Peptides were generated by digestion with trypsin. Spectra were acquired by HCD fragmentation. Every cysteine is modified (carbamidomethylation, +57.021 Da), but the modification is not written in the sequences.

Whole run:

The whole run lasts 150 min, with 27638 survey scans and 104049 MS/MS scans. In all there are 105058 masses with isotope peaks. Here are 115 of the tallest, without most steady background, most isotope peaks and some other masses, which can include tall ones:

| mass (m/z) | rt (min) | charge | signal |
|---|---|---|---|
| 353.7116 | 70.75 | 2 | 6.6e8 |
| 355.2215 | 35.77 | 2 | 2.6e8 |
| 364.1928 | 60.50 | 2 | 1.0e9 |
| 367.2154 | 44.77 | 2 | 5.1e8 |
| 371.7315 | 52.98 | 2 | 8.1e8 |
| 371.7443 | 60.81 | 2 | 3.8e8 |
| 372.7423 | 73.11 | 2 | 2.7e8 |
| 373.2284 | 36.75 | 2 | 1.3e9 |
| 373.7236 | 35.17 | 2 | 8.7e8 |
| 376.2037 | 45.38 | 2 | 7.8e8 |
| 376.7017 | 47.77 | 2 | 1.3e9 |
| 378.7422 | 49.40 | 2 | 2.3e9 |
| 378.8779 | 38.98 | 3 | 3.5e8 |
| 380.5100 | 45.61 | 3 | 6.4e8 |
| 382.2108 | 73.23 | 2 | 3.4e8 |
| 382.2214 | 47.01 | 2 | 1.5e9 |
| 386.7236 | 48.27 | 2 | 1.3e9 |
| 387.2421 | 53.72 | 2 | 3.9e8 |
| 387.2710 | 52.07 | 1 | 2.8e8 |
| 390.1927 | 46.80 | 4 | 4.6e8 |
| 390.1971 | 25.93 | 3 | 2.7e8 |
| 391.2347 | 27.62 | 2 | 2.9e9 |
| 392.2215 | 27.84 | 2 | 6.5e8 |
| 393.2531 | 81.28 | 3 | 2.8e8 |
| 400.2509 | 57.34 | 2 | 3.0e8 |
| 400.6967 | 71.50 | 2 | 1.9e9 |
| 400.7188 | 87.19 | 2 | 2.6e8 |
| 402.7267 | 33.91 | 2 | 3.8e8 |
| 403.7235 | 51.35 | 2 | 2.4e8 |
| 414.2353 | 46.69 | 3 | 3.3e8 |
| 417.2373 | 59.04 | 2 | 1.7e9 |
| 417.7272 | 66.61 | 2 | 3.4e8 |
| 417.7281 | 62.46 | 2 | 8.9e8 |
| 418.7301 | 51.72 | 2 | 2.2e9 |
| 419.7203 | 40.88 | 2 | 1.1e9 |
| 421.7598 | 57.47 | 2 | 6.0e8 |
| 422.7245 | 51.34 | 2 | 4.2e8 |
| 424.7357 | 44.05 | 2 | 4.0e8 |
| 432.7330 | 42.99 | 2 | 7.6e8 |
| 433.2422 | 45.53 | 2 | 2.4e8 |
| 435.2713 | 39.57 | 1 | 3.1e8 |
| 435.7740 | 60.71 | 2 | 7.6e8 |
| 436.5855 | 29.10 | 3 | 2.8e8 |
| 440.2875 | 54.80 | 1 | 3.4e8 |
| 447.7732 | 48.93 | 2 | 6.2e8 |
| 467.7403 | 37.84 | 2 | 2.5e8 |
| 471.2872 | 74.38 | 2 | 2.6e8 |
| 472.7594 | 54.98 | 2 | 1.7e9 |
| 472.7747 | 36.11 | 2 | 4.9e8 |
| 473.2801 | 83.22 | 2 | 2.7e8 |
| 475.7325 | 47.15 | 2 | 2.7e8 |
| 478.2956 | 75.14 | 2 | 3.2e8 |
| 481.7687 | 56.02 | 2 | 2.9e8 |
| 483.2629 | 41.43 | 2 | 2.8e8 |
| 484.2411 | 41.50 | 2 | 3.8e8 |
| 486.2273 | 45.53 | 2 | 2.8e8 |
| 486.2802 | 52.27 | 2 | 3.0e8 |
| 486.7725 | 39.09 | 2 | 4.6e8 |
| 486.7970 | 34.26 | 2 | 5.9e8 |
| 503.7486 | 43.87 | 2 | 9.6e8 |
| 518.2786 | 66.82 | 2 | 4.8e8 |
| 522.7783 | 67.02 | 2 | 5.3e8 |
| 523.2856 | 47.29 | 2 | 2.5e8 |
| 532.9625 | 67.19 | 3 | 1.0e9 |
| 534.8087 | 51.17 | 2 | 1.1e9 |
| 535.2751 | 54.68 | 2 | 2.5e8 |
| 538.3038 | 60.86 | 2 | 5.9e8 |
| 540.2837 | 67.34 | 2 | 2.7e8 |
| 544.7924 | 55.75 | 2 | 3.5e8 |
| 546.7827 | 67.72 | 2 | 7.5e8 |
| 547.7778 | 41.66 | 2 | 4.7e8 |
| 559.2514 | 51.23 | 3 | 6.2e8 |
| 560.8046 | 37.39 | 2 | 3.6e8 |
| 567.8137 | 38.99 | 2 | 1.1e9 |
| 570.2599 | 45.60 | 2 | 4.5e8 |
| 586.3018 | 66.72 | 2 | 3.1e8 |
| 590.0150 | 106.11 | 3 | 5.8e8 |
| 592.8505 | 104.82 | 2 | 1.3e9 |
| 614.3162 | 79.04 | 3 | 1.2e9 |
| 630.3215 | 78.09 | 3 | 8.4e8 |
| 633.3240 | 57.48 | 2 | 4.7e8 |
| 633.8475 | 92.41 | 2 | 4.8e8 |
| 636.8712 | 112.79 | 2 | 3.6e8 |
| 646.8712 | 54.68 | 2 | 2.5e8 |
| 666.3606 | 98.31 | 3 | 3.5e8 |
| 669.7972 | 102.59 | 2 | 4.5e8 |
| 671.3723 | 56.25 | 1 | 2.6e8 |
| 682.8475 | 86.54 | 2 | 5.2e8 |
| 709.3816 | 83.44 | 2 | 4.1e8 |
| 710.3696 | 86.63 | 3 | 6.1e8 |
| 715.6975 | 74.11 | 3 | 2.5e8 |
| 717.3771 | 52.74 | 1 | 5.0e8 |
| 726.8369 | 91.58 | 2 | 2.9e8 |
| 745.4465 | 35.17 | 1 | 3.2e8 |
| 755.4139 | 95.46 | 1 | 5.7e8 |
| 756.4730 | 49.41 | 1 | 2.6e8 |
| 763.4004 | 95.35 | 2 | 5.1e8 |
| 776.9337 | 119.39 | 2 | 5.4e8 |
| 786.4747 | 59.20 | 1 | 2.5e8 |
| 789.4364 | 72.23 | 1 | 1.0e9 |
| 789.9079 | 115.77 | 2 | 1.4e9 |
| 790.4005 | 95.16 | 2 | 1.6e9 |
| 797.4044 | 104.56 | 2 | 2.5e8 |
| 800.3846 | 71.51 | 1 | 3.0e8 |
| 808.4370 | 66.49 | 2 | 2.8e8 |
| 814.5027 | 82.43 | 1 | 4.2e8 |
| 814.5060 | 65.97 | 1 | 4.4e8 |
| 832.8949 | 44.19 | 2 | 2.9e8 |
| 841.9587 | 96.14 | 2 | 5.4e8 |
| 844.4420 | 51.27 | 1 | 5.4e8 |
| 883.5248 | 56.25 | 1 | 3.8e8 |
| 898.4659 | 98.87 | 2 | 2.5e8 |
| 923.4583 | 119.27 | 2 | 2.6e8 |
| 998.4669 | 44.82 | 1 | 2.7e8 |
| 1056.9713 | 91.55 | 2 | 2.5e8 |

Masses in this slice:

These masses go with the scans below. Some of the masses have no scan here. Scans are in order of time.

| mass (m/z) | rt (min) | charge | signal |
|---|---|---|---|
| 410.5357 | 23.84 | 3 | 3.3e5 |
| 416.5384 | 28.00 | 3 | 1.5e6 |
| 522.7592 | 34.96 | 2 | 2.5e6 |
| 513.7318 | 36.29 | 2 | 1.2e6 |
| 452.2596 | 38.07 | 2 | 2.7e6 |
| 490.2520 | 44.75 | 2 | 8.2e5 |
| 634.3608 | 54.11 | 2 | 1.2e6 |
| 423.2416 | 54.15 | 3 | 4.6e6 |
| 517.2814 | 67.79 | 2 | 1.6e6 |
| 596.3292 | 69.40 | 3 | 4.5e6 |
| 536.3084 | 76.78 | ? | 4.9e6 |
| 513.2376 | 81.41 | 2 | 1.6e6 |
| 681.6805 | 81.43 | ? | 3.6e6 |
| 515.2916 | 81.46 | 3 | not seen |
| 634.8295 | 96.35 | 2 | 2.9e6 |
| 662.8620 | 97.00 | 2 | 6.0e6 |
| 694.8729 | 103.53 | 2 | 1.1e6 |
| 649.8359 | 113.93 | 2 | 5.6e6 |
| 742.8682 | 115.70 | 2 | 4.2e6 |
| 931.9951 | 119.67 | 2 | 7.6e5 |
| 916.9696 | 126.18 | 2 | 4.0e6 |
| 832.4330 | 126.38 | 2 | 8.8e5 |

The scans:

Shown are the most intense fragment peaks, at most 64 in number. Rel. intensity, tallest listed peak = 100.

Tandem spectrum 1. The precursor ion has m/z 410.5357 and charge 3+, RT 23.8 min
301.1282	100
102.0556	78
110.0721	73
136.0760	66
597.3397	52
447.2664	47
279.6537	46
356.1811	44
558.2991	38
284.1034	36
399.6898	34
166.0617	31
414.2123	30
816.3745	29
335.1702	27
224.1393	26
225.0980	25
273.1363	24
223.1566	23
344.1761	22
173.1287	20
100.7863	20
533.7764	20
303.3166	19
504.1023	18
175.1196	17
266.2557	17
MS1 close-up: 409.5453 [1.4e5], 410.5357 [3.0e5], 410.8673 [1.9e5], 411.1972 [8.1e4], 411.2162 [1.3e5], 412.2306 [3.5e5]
Possible identities:
1. YHIEEE[-18.0106]GSRK | 85%
What each peak is: Imm-E (102.0556); Imm-H (110.0721); Imm-Y (136.0760); y4++ (224.1393); a2+ (273.1363); y5++ (279.6537); b2+ (301.1282); y6-H2O++ (335.1702); y6++ (344.1761); y9+++ (356.1811); y7-H2O++ (399.6898); b3+ (414.2123); y4+ (447.2664); y9++ (533.7764); y5+ (558.2991); y7+ (816.3745)

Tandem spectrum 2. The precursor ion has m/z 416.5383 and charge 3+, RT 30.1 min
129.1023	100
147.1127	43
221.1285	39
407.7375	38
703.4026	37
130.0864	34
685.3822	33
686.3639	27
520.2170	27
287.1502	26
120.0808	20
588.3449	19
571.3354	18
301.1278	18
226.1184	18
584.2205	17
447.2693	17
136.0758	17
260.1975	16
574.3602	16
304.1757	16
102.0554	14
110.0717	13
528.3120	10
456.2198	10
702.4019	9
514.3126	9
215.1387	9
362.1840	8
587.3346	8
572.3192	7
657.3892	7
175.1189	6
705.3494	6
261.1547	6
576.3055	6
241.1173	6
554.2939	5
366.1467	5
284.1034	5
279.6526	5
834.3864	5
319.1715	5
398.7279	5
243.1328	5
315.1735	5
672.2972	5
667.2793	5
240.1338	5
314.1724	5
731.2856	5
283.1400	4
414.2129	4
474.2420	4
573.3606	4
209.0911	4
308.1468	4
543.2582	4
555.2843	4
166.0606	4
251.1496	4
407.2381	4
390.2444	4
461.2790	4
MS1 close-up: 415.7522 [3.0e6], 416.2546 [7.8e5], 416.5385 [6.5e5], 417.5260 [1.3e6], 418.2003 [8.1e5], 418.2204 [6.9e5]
Against scan 1, this peptide measures about 18.01 Da heavier. The peaks in common include that scan's b2+, b3+ and y4+. Shifted by that mass, divided by the ion's charge: scan 1's y5+ to 576.3055, y7+ to 834.3864, y9+++ to 362.1840.
Possible identities:
1. YHIEEEGSRK | 99%
What each peak is: Imm-E (102.0554); Imm-H (110.0717); y1-H2O+ (129.1023); y1-NH3+ (130.0864); Imm-Y (136.0758); y1+ (147.1127); y5-H2O++ (279.6526); b2+ (301.1278); y9+++ (362.1840); y3+ (390.2444); b3+ (414.2129); y4+ (447.2693); y8++ (474.2420); b4+ (543.2582); y5+ (576.3055); b5+ (672.2972); y6+ (705.3494); y7+ (834.3864)

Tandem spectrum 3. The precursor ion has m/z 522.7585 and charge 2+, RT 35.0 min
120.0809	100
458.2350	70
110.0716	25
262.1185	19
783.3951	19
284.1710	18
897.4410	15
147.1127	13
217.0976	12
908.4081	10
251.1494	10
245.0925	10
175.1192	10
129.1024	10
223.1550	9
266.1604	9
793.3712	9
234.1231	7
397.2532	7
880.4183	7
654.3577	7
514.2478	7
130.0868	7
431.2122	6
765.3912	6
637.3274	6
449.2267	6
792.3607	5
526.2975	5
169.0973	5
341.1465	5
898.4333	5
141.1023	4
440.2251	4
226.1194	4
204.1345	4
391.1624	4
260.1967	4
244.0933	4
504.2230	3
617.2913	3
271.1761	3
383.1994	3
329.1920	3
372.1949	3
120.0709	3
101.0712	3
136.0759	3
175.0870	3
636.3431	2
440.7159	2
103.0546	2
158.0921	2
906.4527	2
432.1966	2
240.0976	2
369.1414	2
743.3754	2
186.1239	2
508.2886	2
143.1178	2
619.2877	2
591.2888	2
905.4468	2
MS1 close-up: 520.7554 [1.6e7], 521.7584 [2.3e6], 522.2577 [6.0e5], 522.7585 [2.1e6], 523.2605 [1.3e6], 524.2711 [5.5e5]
Possible identities:
1. FNEQELHK | 99%
What each peak is: Imm-Q (101.0712); Imm-H (110.0716); Imm-F (120.0809); y1-H2O+ (129.1024); y1-NH3+ (130.0868); y1+ (147.1127); int. LH-CO (223.1550); a2+ (234.1231); int. NE (244.0933); b2-NH3+ (245.0925); int. LH (251.1494); b2+ (262.1185); y2-H2O+ (266.1604); y2+ (284.1710); y6-H2O++ (383.1994); b3+ (391.1624); y3+ (397.2532); y7-H2O++ (440.2251); y7-NH3++ (440.7159); y7++ (449.2267); y4-H2O+ (508.2886); precursor-NH3++ (514.2478); y4+ (526.2975); y5-H2O+ (636.3431); y5-NH3+ (637.3274); y5+ (654.3577); y6-H2O+ (765.3912); y6+ (783.3951); y7-NH3+ (880.4183); y7+ (897.4410)

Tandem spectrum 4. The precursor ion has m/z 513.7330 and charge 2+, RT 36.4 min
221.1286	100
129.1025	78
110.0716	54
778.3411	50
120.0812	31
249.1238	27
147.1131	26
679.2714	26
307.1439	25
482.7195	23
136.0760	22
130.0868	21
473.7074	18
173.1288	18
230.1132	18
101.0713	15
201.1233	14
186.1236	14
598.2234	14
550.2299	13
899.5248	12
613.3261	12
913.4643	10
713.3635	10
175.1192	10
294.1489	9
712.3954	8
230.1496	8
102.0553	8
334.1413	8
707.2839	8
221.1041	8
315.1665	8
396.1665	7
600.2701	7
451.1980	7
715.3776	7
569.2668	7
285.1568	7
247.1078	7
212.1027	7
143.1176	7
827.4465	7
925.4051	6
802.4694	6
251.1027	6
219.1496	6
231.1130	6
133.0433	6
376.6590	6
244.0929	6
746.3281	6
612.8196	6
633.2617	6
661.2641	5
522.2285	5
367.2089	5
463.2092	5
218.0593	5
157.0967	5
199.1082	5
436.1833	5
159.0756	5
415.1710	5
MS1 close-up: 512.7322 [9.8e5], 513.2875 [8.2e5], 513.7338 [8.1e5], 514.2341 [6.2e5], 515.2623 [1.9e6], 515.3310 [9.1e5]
Possible identities:
1. TFVENECK | 99%
What each peak is: Imm-E (102.0553); Imm-F (120.0812); y1-H2O+ (129.1025); y1-NH3+ (130.0868); Imm-C(cam) (133.0433); y1+ (147.1131); a2+ (221.1286); b2-H2O+ (231.1130); b2+ (249.1238); y2+ (307.1439); y3+ (436.1833); y7++ (463.2092); y4+ (550.2299); y5-H2O+ (661.2641); y5+ (679.2714); y6+ (778.3411); y7+ (925.4051)

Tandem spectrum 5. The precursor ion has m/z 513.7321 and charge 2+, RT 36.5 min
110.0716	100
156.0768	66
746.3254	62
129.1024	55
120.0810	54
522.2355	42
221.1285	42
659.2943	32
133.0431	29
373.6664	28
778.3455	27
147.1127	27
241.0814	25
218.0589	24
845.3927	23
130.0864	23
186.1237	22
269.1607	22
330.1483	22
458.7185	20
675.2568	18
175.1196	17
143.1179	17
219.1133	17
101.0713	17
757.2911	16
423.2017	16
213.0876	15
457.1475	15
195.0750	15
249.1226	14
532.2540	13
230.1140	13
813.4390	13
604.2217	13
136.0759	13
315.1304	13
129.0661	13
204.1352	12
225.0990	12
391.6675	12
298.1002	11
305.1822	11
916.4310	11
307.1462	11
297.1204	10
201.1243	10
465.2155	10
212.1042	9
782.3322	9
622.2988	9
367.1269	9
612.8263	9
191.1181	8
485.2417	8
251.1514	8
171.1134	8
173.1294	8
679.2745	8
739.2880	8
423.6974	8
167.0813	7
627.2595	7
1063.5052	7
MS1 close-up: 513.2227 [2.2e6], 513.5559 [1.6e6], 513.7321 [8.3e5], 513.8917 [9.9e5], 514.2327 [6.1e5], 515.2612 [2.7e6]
The same precursor as scan 4 and at about the same time. Recurring here: that scan's b2+, y1+, y2+, y5+ and y6+.
Possible identities:
1. TFVENECK | 95%
What each peak is: Imm-F (120.0810); y1-H2O+ (129.1024); y1-NH3+ (130.0864); Imm-C(cam) (133.0431); y1+ (147.1127); a2+ (221.1285); b2+ (249.1226); y2+ (307.1462); y5+ (679.2745); y6+ (778.3455)
Likely also present: QEGCFAVSHGCTGK [z=3] - y2+ (204.1352); y3+ (305.1822); b3+ (315.1304); y4+ (465.2155); y5+ (522.2355); y6+ (659.2943); y7+ (746.3254); y8+ (845.3927); y9+ (916.4310); y10+ (1063.5052)

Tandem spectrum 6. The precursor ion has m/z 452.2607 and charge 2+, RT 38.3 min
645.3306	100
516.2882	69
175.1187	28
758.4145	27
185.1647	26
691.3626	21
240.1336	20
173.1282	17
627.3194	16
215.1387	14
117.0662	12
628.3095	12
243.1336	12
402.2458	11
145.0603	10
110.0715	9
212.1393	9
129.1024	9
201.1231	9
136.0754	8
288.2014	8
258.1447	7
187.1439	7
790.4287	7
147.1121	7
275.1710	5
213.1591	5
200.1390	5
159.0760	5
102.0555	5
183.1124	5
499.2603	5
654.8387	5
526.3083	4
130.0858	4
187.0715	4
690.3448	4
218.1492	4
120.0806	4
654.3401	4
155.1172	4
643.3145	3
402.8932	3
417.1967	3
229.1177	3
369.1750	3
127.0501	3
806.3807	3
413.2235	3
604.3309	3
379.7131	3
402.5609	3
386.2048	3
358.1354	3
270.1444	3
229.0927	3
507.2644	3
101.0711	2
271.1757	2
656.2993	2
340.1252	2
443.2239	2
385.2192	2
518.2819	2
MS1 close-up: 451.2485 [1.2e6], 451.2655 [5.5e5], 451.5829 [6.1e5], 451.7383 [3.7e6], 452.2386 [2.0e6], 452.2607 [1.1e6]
Possible identities:
1. IVSSIEQK | 85%
What each peak is: Imm-Q (101.0711); Imm-E (102.0555); y1-H2O+ (129.1024); y1-NH3+ (130.0858); y1+ (147.1121); a2+ (185.1647); b2+ (213.1591); y2-NH3+ (258.1447); y2+ (275.1710); y3-H2O+ (386.2048); y5+ (604.3309); y6+ (691.3626); y7+ (790.4287)

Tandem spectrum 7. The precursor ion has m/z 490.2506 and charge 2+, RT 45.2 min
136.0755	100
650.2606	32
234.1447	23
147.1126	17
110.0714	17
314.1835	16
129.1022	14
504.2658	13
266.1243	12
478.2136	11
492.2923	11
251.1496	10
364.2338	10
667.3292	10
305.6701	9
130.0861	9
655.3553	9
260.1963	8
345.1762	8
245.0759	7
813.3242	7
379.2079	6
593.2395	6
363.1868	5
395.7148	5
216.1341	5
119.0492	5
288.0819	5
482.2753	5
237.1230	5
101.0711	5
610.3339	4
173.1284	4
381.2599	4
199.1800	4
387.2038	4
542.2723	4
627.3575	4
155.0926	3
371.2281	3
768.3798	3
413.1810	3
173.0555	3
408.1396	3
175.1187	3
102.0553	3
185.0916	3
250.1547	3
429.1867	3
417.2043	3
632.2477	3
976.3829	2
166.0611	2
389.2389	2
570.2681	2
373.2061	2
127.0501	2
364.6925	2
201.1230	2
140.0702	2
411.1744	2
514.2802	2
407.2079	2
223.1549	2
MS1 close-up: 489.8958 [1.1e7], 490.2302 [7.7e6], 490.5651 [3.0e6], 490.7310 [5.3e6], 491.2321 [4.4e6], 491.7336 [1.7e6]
Possible identities: unassigned
Part of the spectrum fits: LLHQYYGDDESK [z=3] - y1+ (147.1126); y2+ (234.1447); y3+ (363.1868); b3+ (364.2338); y4+ (478.2136); b4+ (492.2923); y5+ (593.2395); y6+ (650.2606); b5+ (655.3553); y7+ (813.3242); y8+ (976.3829)

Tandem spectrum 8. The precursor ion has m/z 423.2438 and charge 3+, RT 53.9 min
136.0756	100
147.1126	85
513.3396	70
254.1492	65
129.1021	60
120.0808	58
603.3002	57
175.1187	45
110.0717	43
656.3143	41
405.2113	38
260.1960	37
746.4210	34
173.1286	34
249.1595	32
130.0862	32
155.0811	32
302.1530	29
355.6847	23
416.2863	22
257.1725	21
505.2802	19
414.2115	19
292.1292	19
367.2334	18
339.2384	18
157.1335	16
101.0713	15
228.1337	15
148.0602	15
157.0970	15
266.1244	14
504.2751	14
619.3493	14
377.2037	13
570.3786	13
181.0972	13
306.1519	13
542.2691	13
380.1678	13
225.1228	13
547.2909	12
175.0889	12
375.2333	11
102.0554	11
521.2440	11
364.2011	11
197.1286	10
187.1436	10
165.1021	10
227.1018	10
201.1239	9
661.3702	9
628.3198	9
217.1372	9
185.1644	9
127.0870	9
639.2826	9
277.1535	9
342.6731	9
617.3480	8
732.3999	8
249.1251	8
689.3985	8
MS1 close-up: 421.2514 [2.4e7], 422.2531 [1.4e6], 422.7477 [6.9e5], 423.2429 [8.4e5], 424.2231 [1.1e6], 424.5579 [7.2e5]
Possible identities:
1. YIHQNVPGVLK | 99%
What each peak is: Imm-Q (101.0713); Imm-H (110.0717); y1-H2O+ (129.1021); y1-NH3+ (130.0862); Imm-Y (136.0756); y1+ (147.1126); a2+ (249.1595); int. VPG (254.1492); y5++ (257.1725); y2+ (260.1960); b2+ (277.1535); int. PGVL (367.2334); int. HQN (380.1678); b3+ (414.2115); y4+ (416.2863); y5+ (513.3396); b4+ (542.2691); a5+ (628.3198); b5-NH3+ (639.2826); b5+ (656.3143)

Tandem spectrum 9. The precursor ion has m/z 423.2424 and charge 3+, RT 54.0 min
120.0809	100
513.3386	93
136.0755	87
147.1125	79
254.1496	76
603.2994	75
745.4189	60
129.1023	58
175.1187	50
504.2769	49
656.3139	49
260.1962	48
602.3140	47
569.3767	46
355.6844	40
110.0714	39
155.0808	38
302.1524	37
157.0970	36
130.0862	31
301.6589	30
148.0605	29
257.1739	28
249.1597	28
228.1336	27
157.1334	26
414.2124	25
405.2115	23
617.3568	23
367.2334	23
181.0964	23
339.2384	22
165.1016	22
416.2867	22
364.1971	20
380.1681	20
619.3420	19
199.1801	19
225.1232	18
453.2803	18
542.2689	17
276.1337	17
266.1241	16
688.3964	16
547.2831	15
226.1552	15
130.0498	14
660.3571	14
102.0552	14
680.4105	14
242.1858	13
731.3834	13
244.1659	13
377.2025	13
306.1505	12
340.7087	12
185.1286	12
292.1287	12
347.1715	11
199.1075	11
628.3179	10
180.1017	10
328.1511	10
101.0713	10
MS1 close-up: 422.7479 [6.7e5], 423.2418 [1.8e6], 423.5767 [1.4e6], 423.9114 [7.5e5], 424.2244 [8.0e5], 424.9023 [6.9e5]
Same precursor as scan 8 and at about the same time. Shared peaks include scan 8's b3+, b4+, b5+, y1+, y2+, y4+, y5+ and y5++.
Possible identities:
1. YIHQNVPGVLK | 99%
What each peak is: Imm-Q (101.0713); Imm-H (110.0714); y1-H2O+ (129.1023); y1-NH3+ (130.0862); Imm-Y (136.0755); y1+ (147.1125); y2-H2O+ (242.1858); a2+ (249.1597); int. VPG (254.1496); y5++ (257.1739); y2+ (260.1962); int. PGVL (367.2334); int. HQN (380.1681); b3+ (414.2124); y4+ (416.2867); y5+ (513.3386); b4+ (542.2689); a5+ (628.3179); b5+ (656.3139)

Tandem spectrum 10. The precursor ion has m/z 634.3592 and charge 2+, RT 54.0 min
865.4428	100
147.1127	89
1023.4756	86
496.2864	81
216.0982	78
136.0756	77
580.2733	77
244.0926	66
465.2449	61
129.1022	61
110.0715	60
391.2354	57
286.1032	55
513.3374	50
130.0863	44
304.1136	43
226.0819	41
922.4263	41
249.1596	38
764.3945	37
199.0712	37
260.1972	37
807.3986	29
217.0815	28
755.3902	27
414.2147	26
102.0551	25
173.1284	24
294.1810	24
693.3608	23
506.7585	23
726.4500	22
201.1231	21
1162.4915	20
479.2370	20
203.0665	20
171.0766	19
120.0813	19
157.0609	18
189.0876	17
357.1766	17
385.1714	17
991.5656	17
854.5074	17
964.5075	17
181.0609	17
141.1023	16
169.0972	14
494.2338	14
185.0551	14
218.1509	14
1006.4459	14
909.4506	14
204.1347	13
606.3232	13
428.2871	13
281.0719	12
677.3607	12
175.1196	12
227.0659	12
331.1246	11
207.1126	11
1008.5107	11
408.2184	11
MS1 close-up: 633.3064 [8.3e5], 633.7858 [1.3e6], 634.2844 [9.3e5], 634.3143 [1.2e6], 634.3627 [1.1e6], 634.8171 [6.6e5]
Same neutral mass as scan 9, in a different charge state and at about the same time. The peaks in common include that scan's b3+, y1+, y2+ and y5+.
Possible identities:
1. YIHQNVPGVLK | 99%
What each peak is: Imm-H (110.0715); y1-H2O+ (129.1022); y1-NH3+ (130.0863); Imm-Y (136.0756); y1+ (147.1127); a2+ (249.1596); y2+ (260.1972); b3+ (414.2147); int. HQNV (479.2370); y9++ (496.2864); y5+ (513.3374); y7+ (726.4500); b6+ (755.3902); y8+ (854.5074); b8+ (909.4506); y9+ (991.5656); b9+ (1008.5107)

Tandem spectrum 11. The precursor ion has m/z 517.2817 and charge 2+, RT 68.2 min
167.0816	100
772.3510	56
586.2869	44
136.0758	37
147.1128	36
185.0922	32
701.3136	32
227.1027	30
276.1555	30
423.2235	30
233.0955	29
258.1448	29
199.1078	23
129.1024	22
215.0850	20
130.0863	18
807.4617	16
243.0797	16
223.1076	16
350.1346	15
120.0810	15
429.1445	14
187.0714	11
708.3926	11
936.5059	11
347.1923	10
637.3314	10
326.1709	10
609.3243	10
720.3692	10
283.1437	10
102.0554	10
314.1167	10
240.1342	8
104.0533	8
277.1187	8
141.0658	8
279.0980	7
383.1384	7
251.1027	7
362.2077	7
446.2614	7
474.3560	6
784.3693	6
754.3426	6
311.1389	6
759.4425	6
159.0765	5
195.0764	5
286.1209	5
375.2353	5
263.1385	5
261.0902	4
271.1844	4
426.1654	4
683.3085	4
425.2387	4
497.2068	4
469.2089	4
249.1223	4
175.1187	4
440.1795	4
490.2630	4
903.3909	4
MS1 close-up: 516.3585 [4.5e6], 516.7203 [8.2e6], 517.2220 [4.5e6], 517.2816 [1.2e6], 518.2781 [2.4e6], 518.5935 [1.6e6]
Possible identities:
1. PEVVYVAEK | 99%
What each peak is: Imm-E (102.0554); y1-H2O+ (129.1024); y1-NH3+ (130.0863); Imm-Y (136.0758); y1+ (147.1128); a2+ (199.1078); b2+ (227.1027); y2-H2O+ (258.1448); y2+ (276.1555); b3+ (326.1709); y3+ (347.1923); int. VVY (362.2077); b4+ (425.2387); y4+ (446.2614); y5+ (609.3243); y6+ (708.3926); y7+ (807.4617); y8+ (936.5059)

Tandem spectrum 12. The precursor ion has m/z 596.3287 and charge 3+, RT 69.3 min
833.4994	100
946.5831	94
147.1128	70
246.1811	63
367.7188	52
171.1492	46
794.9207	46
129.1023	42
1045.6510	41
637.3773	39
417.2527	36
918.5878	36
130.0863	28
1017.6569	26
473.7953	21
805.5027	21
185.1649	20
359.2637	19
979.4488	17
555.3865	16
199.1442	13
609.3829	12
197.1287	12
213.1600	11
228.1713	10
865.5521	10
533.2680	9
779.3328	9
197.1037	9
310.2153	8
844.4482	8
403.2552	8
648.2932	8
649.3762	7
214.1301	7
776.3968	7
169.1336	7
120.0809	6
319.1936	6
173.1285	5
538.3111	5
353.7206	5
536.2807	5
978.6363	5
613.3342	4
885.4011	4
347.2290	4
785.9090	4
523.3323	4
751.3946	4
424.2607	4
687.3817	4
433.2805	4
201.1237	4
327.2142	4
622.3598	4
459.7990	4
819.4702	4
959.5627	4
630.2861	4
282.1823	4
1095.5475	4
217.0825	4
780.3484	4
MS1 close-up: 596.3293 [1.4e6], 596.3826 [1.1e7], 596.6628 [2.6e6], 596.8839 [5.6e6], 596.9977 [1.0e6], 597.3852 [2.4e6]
Possible identities:
1. VVSEEQRPGTPLFTVK | 99%
What each peak is: Imm-F (120.0809); y1-H2O+ (129.1023); y1-NH3+ (130.0863); y1+ (147.1128); a2+ (171.1492); b2+ (199.1442); y2-H2O+ (228.1713); y2+ (246.1811); y3+ (347.2290); b10-H2O++ (533.2680); int. PGTPLF (613.3342); y11++ (622.3598); y14-H2O++ (785.9090); y14++ (794.9207); y15++ (844.4482); y9+ (959.5627)

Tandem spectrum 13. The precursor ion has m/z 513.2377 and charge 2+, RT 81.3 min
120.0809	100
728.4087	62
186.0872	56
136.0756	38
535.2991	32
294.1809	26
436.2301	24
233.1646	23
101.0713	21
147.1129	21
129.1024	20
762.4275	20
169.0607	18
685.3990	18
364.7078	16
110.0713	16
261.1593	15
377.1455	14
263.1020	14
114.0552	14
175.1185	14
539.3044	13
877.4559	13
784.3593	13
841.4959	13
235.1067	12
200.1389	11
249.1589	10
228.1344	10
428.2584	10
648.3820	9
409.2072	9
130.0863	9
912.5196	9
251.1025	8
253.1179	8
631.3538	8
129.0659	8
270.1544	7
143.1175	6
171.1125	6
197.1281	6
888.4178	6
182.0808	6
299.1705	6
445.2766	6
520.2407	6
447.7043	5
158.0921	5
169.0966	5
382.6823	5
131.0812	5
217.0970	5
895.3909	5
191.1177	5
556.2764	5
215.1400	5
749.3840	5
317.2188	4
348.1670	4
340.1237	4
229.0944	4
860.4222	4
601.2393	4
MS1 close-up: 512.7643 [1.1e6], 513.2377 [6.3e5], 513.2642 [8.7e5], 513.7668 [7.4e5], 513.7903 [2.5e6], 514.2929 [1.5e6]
Possible identities:
1. [+42.0106]-AQNNFDFK | 99%
What each peak is: Imm-Q (101.0713); b1+ (114.0552); Imm-F (120.0809); y1-H2O+ (129.1024); y1-NH3+ (130.0863); y1+ (147.1129); y2+ (294.1809); int. NFD (377.1455); y3+ (409.2072); y7-H2O++ (447.7043); y4+ (556.2764); y6+ (784.3593); y7-NH3+ (895.3909)
Likely also present: GQLPWQGLK [z=2] - b2+ (186.0872); b3+ (299.1705); y3+ (317.2188); y4+ (445.2766); y5+ (631.3538); y6+ (728.4087); y7+ (841.4959)

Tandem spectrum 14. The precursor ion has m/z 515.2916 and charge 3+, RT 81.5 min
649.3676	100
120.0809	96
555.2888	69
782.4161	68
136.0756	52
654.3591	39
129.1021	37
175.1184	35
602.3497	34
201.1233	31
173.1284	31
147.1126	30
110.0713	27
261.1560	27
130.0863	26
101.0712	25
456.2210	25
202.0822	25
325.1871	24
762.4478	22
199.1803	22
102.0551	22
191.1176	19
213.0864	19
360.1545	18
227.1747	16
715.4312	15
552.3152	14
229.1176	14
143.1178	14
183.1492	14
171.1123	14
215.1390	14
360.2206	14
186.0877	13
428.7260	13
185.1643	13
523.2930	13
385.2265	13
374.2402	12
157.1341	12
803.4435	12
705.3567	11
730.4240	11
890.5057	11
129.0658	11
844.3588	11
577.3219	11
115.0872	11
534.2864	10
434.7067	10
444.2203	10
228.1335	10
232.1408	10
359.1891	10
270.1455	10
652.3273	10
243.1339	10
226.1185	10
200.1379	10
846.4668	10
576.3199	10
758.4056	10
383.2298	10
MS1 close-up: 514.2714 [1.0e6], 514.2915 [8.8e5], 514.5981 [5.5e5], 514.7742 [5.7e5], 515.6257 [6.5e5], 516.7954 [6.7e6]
Possible identities:
1. SRPDVVQLPTIYR | 99%
What each peak is: Imm-Q (101.0712); Imm-Y (136.0756); y1+ (175.1184); y5++ (325.1871); b4+ (456.2210); y4+ (552.3152); b5+ (555.2888); y5+ (649.3676); b6+ (654.3591); y6+ (762.4478); b7+ (782.4161); y7+ (890.5057)

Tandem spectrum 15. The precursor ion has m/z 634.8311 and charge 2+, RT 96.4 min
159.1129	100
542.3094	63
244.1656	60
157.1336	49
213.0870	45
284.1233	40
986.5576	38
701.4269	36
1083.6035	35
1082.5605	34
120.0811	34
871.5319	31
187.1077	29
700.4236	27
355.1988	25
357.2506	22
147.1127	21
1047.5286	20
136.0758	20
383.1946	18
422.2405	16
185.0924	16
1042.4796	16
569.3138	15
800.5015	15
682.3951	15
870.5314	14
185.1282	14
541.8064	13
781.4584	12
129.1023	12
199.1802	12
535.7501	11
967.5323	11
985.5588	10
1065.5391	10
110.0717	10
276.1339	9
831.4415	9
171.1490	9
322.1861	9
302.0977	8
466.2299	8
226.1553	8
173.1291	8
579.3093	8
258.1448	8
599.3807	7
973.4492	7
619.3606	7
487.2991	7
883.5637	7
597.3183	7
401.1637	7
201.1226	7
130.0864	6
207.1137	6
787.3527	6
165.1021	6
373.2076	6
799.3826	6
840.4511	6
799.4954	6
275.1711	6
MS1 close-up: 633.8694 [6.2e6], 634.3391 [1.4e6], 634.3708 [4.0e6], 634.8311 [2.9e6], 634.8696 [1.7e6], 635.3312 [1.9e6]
Possible identities:
1. SVDGEVLFFQK | 99%
What each peak is: Imm-F (120.0811); y1-H2O+ (129.1023); y1-NH3+ (130.0864); y1+ (147.1127); a2+ (159.1129); b2+ (187.1077); y2-NH3+ (258.1448); y2+ (275.1711); b3-H2O+ (284.1233); int. DGE (302.0977); y3+ (422.2405); y4+ (569.3138); y5+ (682.3951); y6+ (781.4584); y8+ (967.5323); y9-NH3+ (1065.5391); y9+ (1082.5605)

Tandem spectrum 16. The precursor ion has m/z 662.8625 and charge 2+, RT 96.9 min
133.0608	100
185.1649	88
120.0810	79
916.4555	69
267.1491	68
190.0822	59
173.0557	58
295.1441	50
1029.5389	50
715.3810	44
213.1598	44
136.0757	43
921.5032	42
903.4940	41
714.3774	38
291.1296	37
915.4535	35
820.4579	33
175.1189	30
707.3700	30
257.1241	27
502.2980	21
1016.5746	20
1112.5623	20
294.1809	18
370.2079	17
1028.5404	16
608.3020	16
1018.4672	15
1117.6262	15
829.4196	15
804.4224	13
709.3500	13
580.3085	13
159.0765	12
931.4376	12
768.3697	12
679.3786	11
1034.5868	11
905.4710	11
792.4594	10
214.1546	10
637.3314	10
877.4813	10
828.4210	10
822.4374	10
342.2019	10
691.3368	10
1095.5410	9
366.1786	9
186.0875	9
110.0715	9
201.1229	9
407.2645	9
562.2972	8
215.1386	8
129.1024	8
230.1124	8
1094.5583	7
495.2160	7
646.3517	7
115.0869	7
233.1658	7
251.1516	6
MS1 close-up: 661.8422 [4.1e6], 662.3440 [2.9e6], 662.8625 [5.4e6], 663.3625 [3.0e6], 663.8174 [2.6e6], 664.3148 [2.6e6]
Possible identities:
1. IVELDHLTITGN | 99%
What each peak is: Imm-H (110.0715); y1+ (133.0608); int. TG (159.0765); y2-NH3+ (173.0557); a2+ (185.1649); y2+ (190.0822); b2+ (213.1598); int. LT (215.1386); int. HL (251.1516); y3+ (291.1296); b3+ (342.2019); int. LDH (366.1786); int. ELDH (495.2160); a6+ (679.3786); b6+ (707.3700); a7+ (792.4594); b7+ (820.4579); b8-H2O+ (903.4940); b8+ (921.5032); b9-H2O+ (1016.5746); b9+ (1034.5868); y10-NH3+ (1095.5410); y10+ (1112.5623); b10-H2O+ (1117.6262)

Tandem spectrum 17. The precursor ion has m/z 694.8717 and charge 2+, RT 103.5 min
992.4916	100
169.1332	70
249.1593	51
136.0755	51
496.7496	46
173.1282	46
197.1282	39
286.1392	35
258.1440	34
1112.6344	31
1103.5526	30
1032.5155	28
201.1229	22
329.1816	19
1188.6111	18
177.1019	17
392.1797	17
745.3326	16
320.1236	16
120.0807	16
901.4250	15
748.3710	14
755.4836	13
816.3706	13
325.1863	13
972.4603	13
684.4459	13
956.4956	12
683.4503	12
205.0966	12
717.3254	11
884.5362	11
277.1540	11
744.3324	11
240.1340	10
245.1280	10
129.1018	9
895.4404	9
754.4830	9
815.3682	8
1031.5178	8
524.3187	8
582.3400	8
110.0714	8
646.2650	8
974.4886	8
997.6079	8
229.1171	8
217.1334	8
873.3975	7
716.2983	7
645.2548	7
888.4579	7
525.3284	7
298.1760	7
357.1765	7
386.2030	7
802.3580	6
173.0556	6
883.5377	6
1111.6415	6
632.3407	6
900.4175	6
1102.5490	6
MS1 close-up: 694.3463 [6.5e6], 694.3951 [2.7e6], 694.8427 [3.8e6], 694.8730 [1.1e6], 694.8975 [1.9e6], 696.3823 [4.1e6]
Possible identities:
1. SIPVPFLETEEK | 80%
What each peak is: Imm-F (120.0807); y1-H2O+ (129.1018); a2+ (173.1282); b2+ (201.1229); y2-H2O+ (258.1440); b3+ (298.1760); y8++ (496.7496); y6+ (748.3710); y7+ (895.4404); y8-H2O+ (974.4886); y8+ (992.4916); y10+ (1188.6111)

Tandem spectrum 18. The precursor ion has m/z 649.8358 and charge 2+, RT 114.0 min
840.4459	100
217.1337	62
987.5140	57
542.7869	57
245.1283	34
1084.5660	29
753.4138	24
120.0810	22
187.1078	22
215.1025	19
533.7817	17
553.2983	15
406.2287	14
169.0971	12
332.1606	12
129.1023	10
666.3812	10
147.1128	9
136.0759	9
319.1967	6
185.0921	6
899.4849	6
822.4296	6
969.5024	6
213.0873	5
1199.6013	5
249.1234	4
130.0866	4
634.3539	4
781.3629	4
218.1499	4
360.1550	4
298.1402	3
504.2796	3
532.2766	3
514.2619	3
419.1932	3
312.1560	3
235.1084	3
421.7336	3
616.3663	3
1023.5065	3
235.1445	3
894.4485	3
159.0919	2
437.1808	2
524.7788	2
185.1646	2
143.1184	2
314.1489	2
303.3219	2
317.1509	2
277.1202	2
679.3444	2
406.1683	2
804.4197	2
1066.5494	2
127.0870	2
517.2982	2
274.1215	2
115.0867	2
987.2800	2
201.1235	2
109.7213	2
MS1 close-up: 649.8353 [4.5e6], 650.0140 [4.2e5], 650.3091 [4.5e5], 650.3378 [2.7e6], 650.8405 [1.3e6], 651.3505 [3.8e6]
Possible identities:
1. VDPFSSLFSTAK | 99%
What each peak is: Imm-F (120.0810); y1-H2O+ (129.1023); y1-NH3+ (130.0866); y1+ (147.1128); int. DP-CO (185.0921); a2+ (187.1078); y2-NH3+ (201.1235); int. DP (213.0873); b2+ (215.1025); int. PF-CO (217.1337); y2+ (218.1499); int. FS (235.1084); int. PF (245.1283); b3+ (312.1560); int. PFS-H2O (314.1489); y3+ (319.1967); int. PFS (332.1606); int. DPF (360.1550); y4+ (406.2287); int. PFSS (419.1932); int. PFSSL (532.2766); y10-H2O++ (533.7817); y10++ (542.7869); y5+ (553.2983); y6+ (666.3812); int. PFSSLF (679.3444); y7+ (753.4138); y8-H2O+ (822.4296); y8+ (840.4459); y9-H2O+ (969.5024); y9+ (987.5140); y10-H2O+ (1066.5494); y10+ (1084.5660); y11+ (1199.6013)

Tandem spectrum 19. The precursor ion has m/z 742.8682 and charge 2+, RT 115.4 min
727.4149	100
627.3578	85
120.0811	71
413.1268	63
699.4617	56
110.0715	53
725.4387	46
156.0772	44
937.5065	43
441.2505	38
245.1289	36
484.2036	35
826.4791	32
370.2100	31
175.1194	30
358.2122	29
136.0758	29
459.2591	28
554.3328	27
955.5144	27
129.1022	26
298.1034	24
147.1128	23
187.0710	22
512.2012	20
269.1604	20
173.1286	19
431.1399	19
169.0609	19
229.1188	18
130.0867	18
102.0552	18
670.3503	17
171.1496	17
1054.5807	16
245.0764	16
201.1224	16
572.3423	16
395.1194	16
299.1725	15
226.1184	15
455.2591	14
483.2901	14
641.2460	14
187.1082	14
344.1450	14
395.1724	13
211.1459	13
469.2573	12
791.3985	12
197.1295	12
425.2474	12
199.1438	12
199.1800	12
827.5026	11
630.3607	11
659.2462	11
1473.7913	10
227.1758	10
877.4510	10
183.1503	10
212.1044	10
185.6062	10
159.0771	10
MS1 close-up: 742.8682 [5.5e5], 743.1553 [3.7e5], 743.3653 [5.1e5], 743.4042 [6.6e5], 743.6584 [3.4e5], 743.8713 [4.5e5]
Possible identities:
1. EGEDVEVPFITIH | 99%
What each peak is: a1+ (102.0552); Imm-H (110.0715); Imm-F (120.0811); y1+ (156.0772); a2+ (159.0771); b2-H2O+ (169.0609); b2+ (187.0710); int. VP (197.1295); int. VE-CO (201.1224); int. VE (229.1188); int. ED (245.0764); int. PF (245.1289); y2+ (269.1604); b3-H2O+ (298.1034); int. EDV (344.1450); int. PFI (358.2122); y3+ (370.2100); b4-H2O+ (413.1268); b4+ (431.1399); int. PFIT (459.2591); y8-H2O++ (469.2573); y4+ (483.2901); b5-H2O+ (512.2012); int. PFITI (572.3423); y5+ (630.3607); b6-H2O+ (641.2460); b6+ (659.2462); y6+ (727.4149); y7+ (826.4791); y8-H2O+ (937.5065); y8+ (955.5144); y9+ (1054.5807)

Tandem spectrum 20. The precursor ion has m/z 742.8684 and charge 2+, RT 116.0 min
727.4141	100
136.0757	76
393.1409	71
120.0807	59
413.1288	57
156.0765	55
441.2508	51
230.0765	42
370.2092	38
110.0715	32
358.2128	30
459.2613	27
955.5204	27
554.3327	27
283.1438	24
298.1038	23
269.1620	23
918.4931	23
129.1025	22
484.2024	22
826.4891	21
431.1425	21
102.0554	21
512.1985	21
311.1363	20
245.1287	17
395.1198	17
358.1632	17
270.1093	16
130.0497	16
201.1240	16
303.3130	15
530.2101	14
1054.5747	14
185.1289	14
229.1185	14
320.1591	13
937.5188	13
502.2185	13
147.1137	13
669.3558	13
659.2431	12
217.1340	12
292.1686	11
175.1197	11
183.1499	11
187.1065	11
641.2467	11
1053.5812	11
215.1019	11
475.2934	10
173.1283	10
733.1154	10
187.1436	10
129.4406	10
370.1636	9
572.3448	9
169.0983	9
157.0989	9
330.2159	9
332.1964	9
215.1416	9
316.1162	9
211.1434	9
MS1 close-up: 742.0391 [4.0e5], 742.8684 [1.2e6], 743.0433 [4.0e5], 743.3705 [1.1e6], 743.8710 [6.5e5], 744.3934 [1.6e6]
The same precursor as scan 19. Recurring here: that scan's b6+, y1+, y2+, y3+, y6+, y7+, y8+ and y9+.
Possible identities:
1. EGEDVEVPFITIH | 99%
What each peak is: a1+ (102.0554); Imm-H (110.0715); Imm-F (120.0807); y1+ (156.0765); int. DV-CO (187.1065); int. IT-CO (187.1436); int. VE-CO (201.1240); int. DV (215.1019); int. IT (215.1416); int. PF-CO (217.1340); int. VE (229.1185); int. PF (245.1287); y2+ (269.1620); b3-H2O+ (298.1038); b3+ (316.1162); int. PFI (358.2128); y3+ (370.2092); b4-H2O+ (413.1288); b4+ (431.1425); int. PFIT (459.2613); int. FITI (475.2934); a5+ (502.2185); b5-H2O+ (512.1985); b5+ (530.2101); int. PFITI (572.3448); b6-H2O+ (641.2467); b6+ (659.2431); y6+ (727.4141); y7+ (826.4891); y8-H2O+ (937.5188); y8+ (955.5204); y9+ (1054.5747)

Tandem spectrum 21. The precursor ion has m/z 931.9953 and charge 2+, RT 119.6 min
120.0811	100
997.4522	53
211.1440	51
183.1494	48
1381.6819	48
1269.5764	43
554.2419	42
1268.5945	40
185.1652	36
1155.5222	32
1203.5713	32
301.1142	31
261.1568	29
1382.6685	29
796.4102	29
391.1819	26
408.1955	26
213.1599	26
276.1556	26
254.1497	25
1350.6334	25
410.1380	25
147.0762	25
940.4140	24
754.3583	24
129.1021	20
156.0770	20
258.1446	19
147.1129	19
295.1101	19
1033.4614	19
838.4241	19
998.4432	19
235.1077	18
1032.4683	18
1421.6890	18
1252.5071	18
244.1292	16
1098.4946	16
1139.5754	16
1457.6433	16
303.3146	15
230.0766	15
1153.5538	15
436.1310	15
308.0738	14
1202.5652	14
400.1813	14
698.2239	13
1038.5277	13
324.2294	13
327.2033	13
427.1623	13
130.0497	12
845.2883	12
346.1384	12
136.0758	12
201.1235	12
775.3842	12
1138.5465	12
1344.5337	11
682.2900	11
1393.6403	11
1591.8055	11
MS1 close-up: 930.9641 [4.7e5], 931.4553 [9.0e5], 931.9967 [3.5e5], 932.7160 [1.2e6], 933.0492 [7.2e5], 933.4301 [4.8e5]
Possible identities:
1. ASLPIIDDSLSYDLVNK | 99%
What each peak is: y1-H2O+ (129.1021); Imm-Y (136.0758); y1+ (147.1129); y2-NH3+ (244.1292); b3-H2O+ (254.1497); y2+ (261.1568); y14++ (796.4102); y7+ (838.4241); y9+ (1038.5277); y10+ (1153.5538); y11+ (1268.5945); y12+ (1381.6819); y14+ (1591.8055)
Likely also present: DFM[+15.9949]CQFGDFTNFNGTGGESIYDEK [z=3] - y2+ (276.1556); y3+ (391.1819); b3+ (410.1380); y4+ (554.2419); b5+ (698.2239); y6+ (754.3583); b6+ (845.2883); y10+ (1098.4946)

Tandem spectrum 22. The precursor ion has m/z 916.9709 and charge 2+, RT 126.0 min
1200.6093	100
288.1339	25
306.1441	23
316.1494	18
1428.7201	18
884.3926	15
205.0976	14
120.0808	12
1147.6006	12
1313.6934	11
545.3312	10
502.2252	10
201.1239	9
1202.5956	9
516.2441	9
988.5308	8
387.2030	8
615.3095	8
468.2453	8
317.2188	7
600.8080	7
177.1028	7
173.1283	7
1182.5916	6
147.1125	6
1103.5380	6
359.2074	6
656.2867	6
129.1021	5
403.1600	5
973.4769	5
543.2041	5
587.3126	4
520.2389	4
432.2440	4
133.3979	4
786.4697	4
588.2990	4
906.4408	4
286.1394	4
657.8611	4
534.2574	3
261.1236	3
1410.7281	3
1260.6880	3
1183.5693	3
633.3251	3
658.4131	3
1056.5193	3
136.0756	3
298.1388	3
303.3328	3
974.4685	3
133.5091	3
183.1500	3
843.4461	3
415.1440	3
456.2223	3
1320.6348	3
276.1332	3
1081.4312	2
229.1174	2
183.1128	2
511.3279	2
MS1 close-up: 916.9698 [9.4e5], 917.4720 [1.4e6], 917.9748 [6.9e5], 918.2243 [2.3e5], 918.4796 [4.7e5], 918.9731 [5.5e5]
Possible identities:
1. GFTVDLPDSDQILDGLK | 99%
What each peak is: Imm-F (120.0808); y1-H2O+ (129.1021); y1+ (147.1125); int. TV-CO (173.1283); a2+ (177.1028); int. TV-H2O (183.1128); int. TV (201.1239); b2+ (205.0976); int. DL (229.1174); int. LDG (286.1394); b3-H2O+ (288.1339); int. TVD-H2O (298.1388); b3+ (306.1441); int. TVD (316.1494); y3+ (317.2188); b4-H2O+ (387.2030); int. PDSD (415.1440); y4+ (432.2440); b5-H2O+ (502.2252); b5+ (520.2389); int. PDSDQ (543.2041); y5+ (545.3312); y11++ (600.8080); b6-H2O+ (615.3095); b6+ (633.3251); int. PDSDQI (656.2867); y6+ (658.4131); y7+ (786.4697); y9+ (988.5308); y11-H2O+ (1182.5916); y11+ (1200.6093); y12+ (1313.6934); y13+ (1428.7201)

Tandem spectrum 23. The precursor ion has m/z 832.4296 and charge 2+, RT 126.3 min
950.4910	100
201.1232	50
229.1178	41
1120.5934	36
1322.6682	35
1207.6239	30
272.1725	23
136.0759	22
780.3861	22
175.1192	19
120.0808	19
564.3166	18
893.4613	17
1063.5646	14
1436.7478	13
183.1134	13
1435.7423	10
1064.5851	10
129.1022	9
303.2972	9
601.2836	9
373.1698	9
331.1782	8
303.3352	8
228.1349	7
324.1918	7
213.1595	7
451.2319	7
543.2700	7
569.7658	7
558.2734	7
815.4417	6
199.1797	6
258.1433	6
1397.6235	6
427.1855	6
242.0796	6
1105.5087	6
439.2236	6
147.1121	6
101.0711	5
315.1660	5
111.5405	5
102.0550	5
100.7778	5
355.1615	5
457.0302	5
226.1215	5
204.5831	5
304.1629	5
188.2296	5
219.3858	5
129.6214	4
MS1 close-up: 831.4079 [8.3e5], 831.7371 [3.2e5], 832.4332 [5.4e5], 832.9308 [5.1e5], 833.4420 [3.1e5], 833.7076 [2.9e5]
Possible identities:
1. EVLDSGIGLTDLFER | 99%
What each peak is: a1+ (102.0550); Imm-F (120.0808); y1+ (175.1192); a2+ (201.1232); int. VL (213.1595); int. GIG (228.1349); b2+ (229.1178); int. SGI (258.1433); y2+ (304.1629); int. SGIG (315.1660); b3-H2O+ (324.1918); int. LDSG (373.1698); b4-H2O+ (439.2236); y3+ (451.2319); y4+ (564.3166); b6+ (601.2836); y6+ (780.3861); y7+ (893.4613); y8+ (950.4910); y9+ (1063.5646); y10+ (1120.5934); y11+ (1207.6239); y12+ (1322.6682); y13+ (1435.7423); y13+ M+1 (1436.7478)

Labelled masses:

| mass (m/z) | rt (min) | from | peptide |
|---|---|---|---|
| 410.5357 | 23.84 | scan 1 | YHIEEE[-18.0106]GSRK |
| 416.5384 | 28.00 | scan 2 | YHIEEEGSRK |
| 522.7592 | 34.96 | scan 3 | FNEQELHK |
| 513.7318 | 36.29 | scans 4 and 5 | TFVENECK |
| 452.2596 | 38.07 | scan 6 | IVSSIEQK |
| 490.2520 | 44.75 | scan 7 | unknown |
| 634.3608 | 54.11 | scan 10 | YIHQNVPGVLK |
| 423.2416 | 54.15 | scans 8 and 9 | YIHQNVPGVLK |
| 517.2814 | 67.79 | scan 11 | PEVVYVAEK |
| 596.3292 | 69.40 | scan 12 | VVSEEQRPGTPLFTVK |
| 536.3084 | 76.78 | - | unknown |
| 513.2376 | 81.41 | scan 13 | [+42.0106]-AQNNFDFK |
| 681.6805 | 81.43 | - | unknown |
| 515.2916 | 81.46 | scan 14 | SRPDVVQLPTIYR |
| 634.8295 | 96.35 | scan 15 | SVDGEVLFFQK |
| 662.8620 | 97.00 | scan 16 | IVELDHLTITGN |
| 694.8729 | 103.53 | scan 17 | SIPVPFLETEEK (uncertain) |
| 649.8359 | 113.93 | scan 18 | VDPFSSLFSTAK |
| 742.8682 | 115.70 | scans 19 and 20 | EGEDVEVPFITIH |
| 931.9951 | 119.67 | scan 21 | ASLPIIDDSLSYDLVNK |
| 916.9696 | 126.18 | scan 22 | GFTVDLPDSDQILDGLK |
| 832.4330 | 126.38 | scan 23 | EVLDSGIGLTDLFER |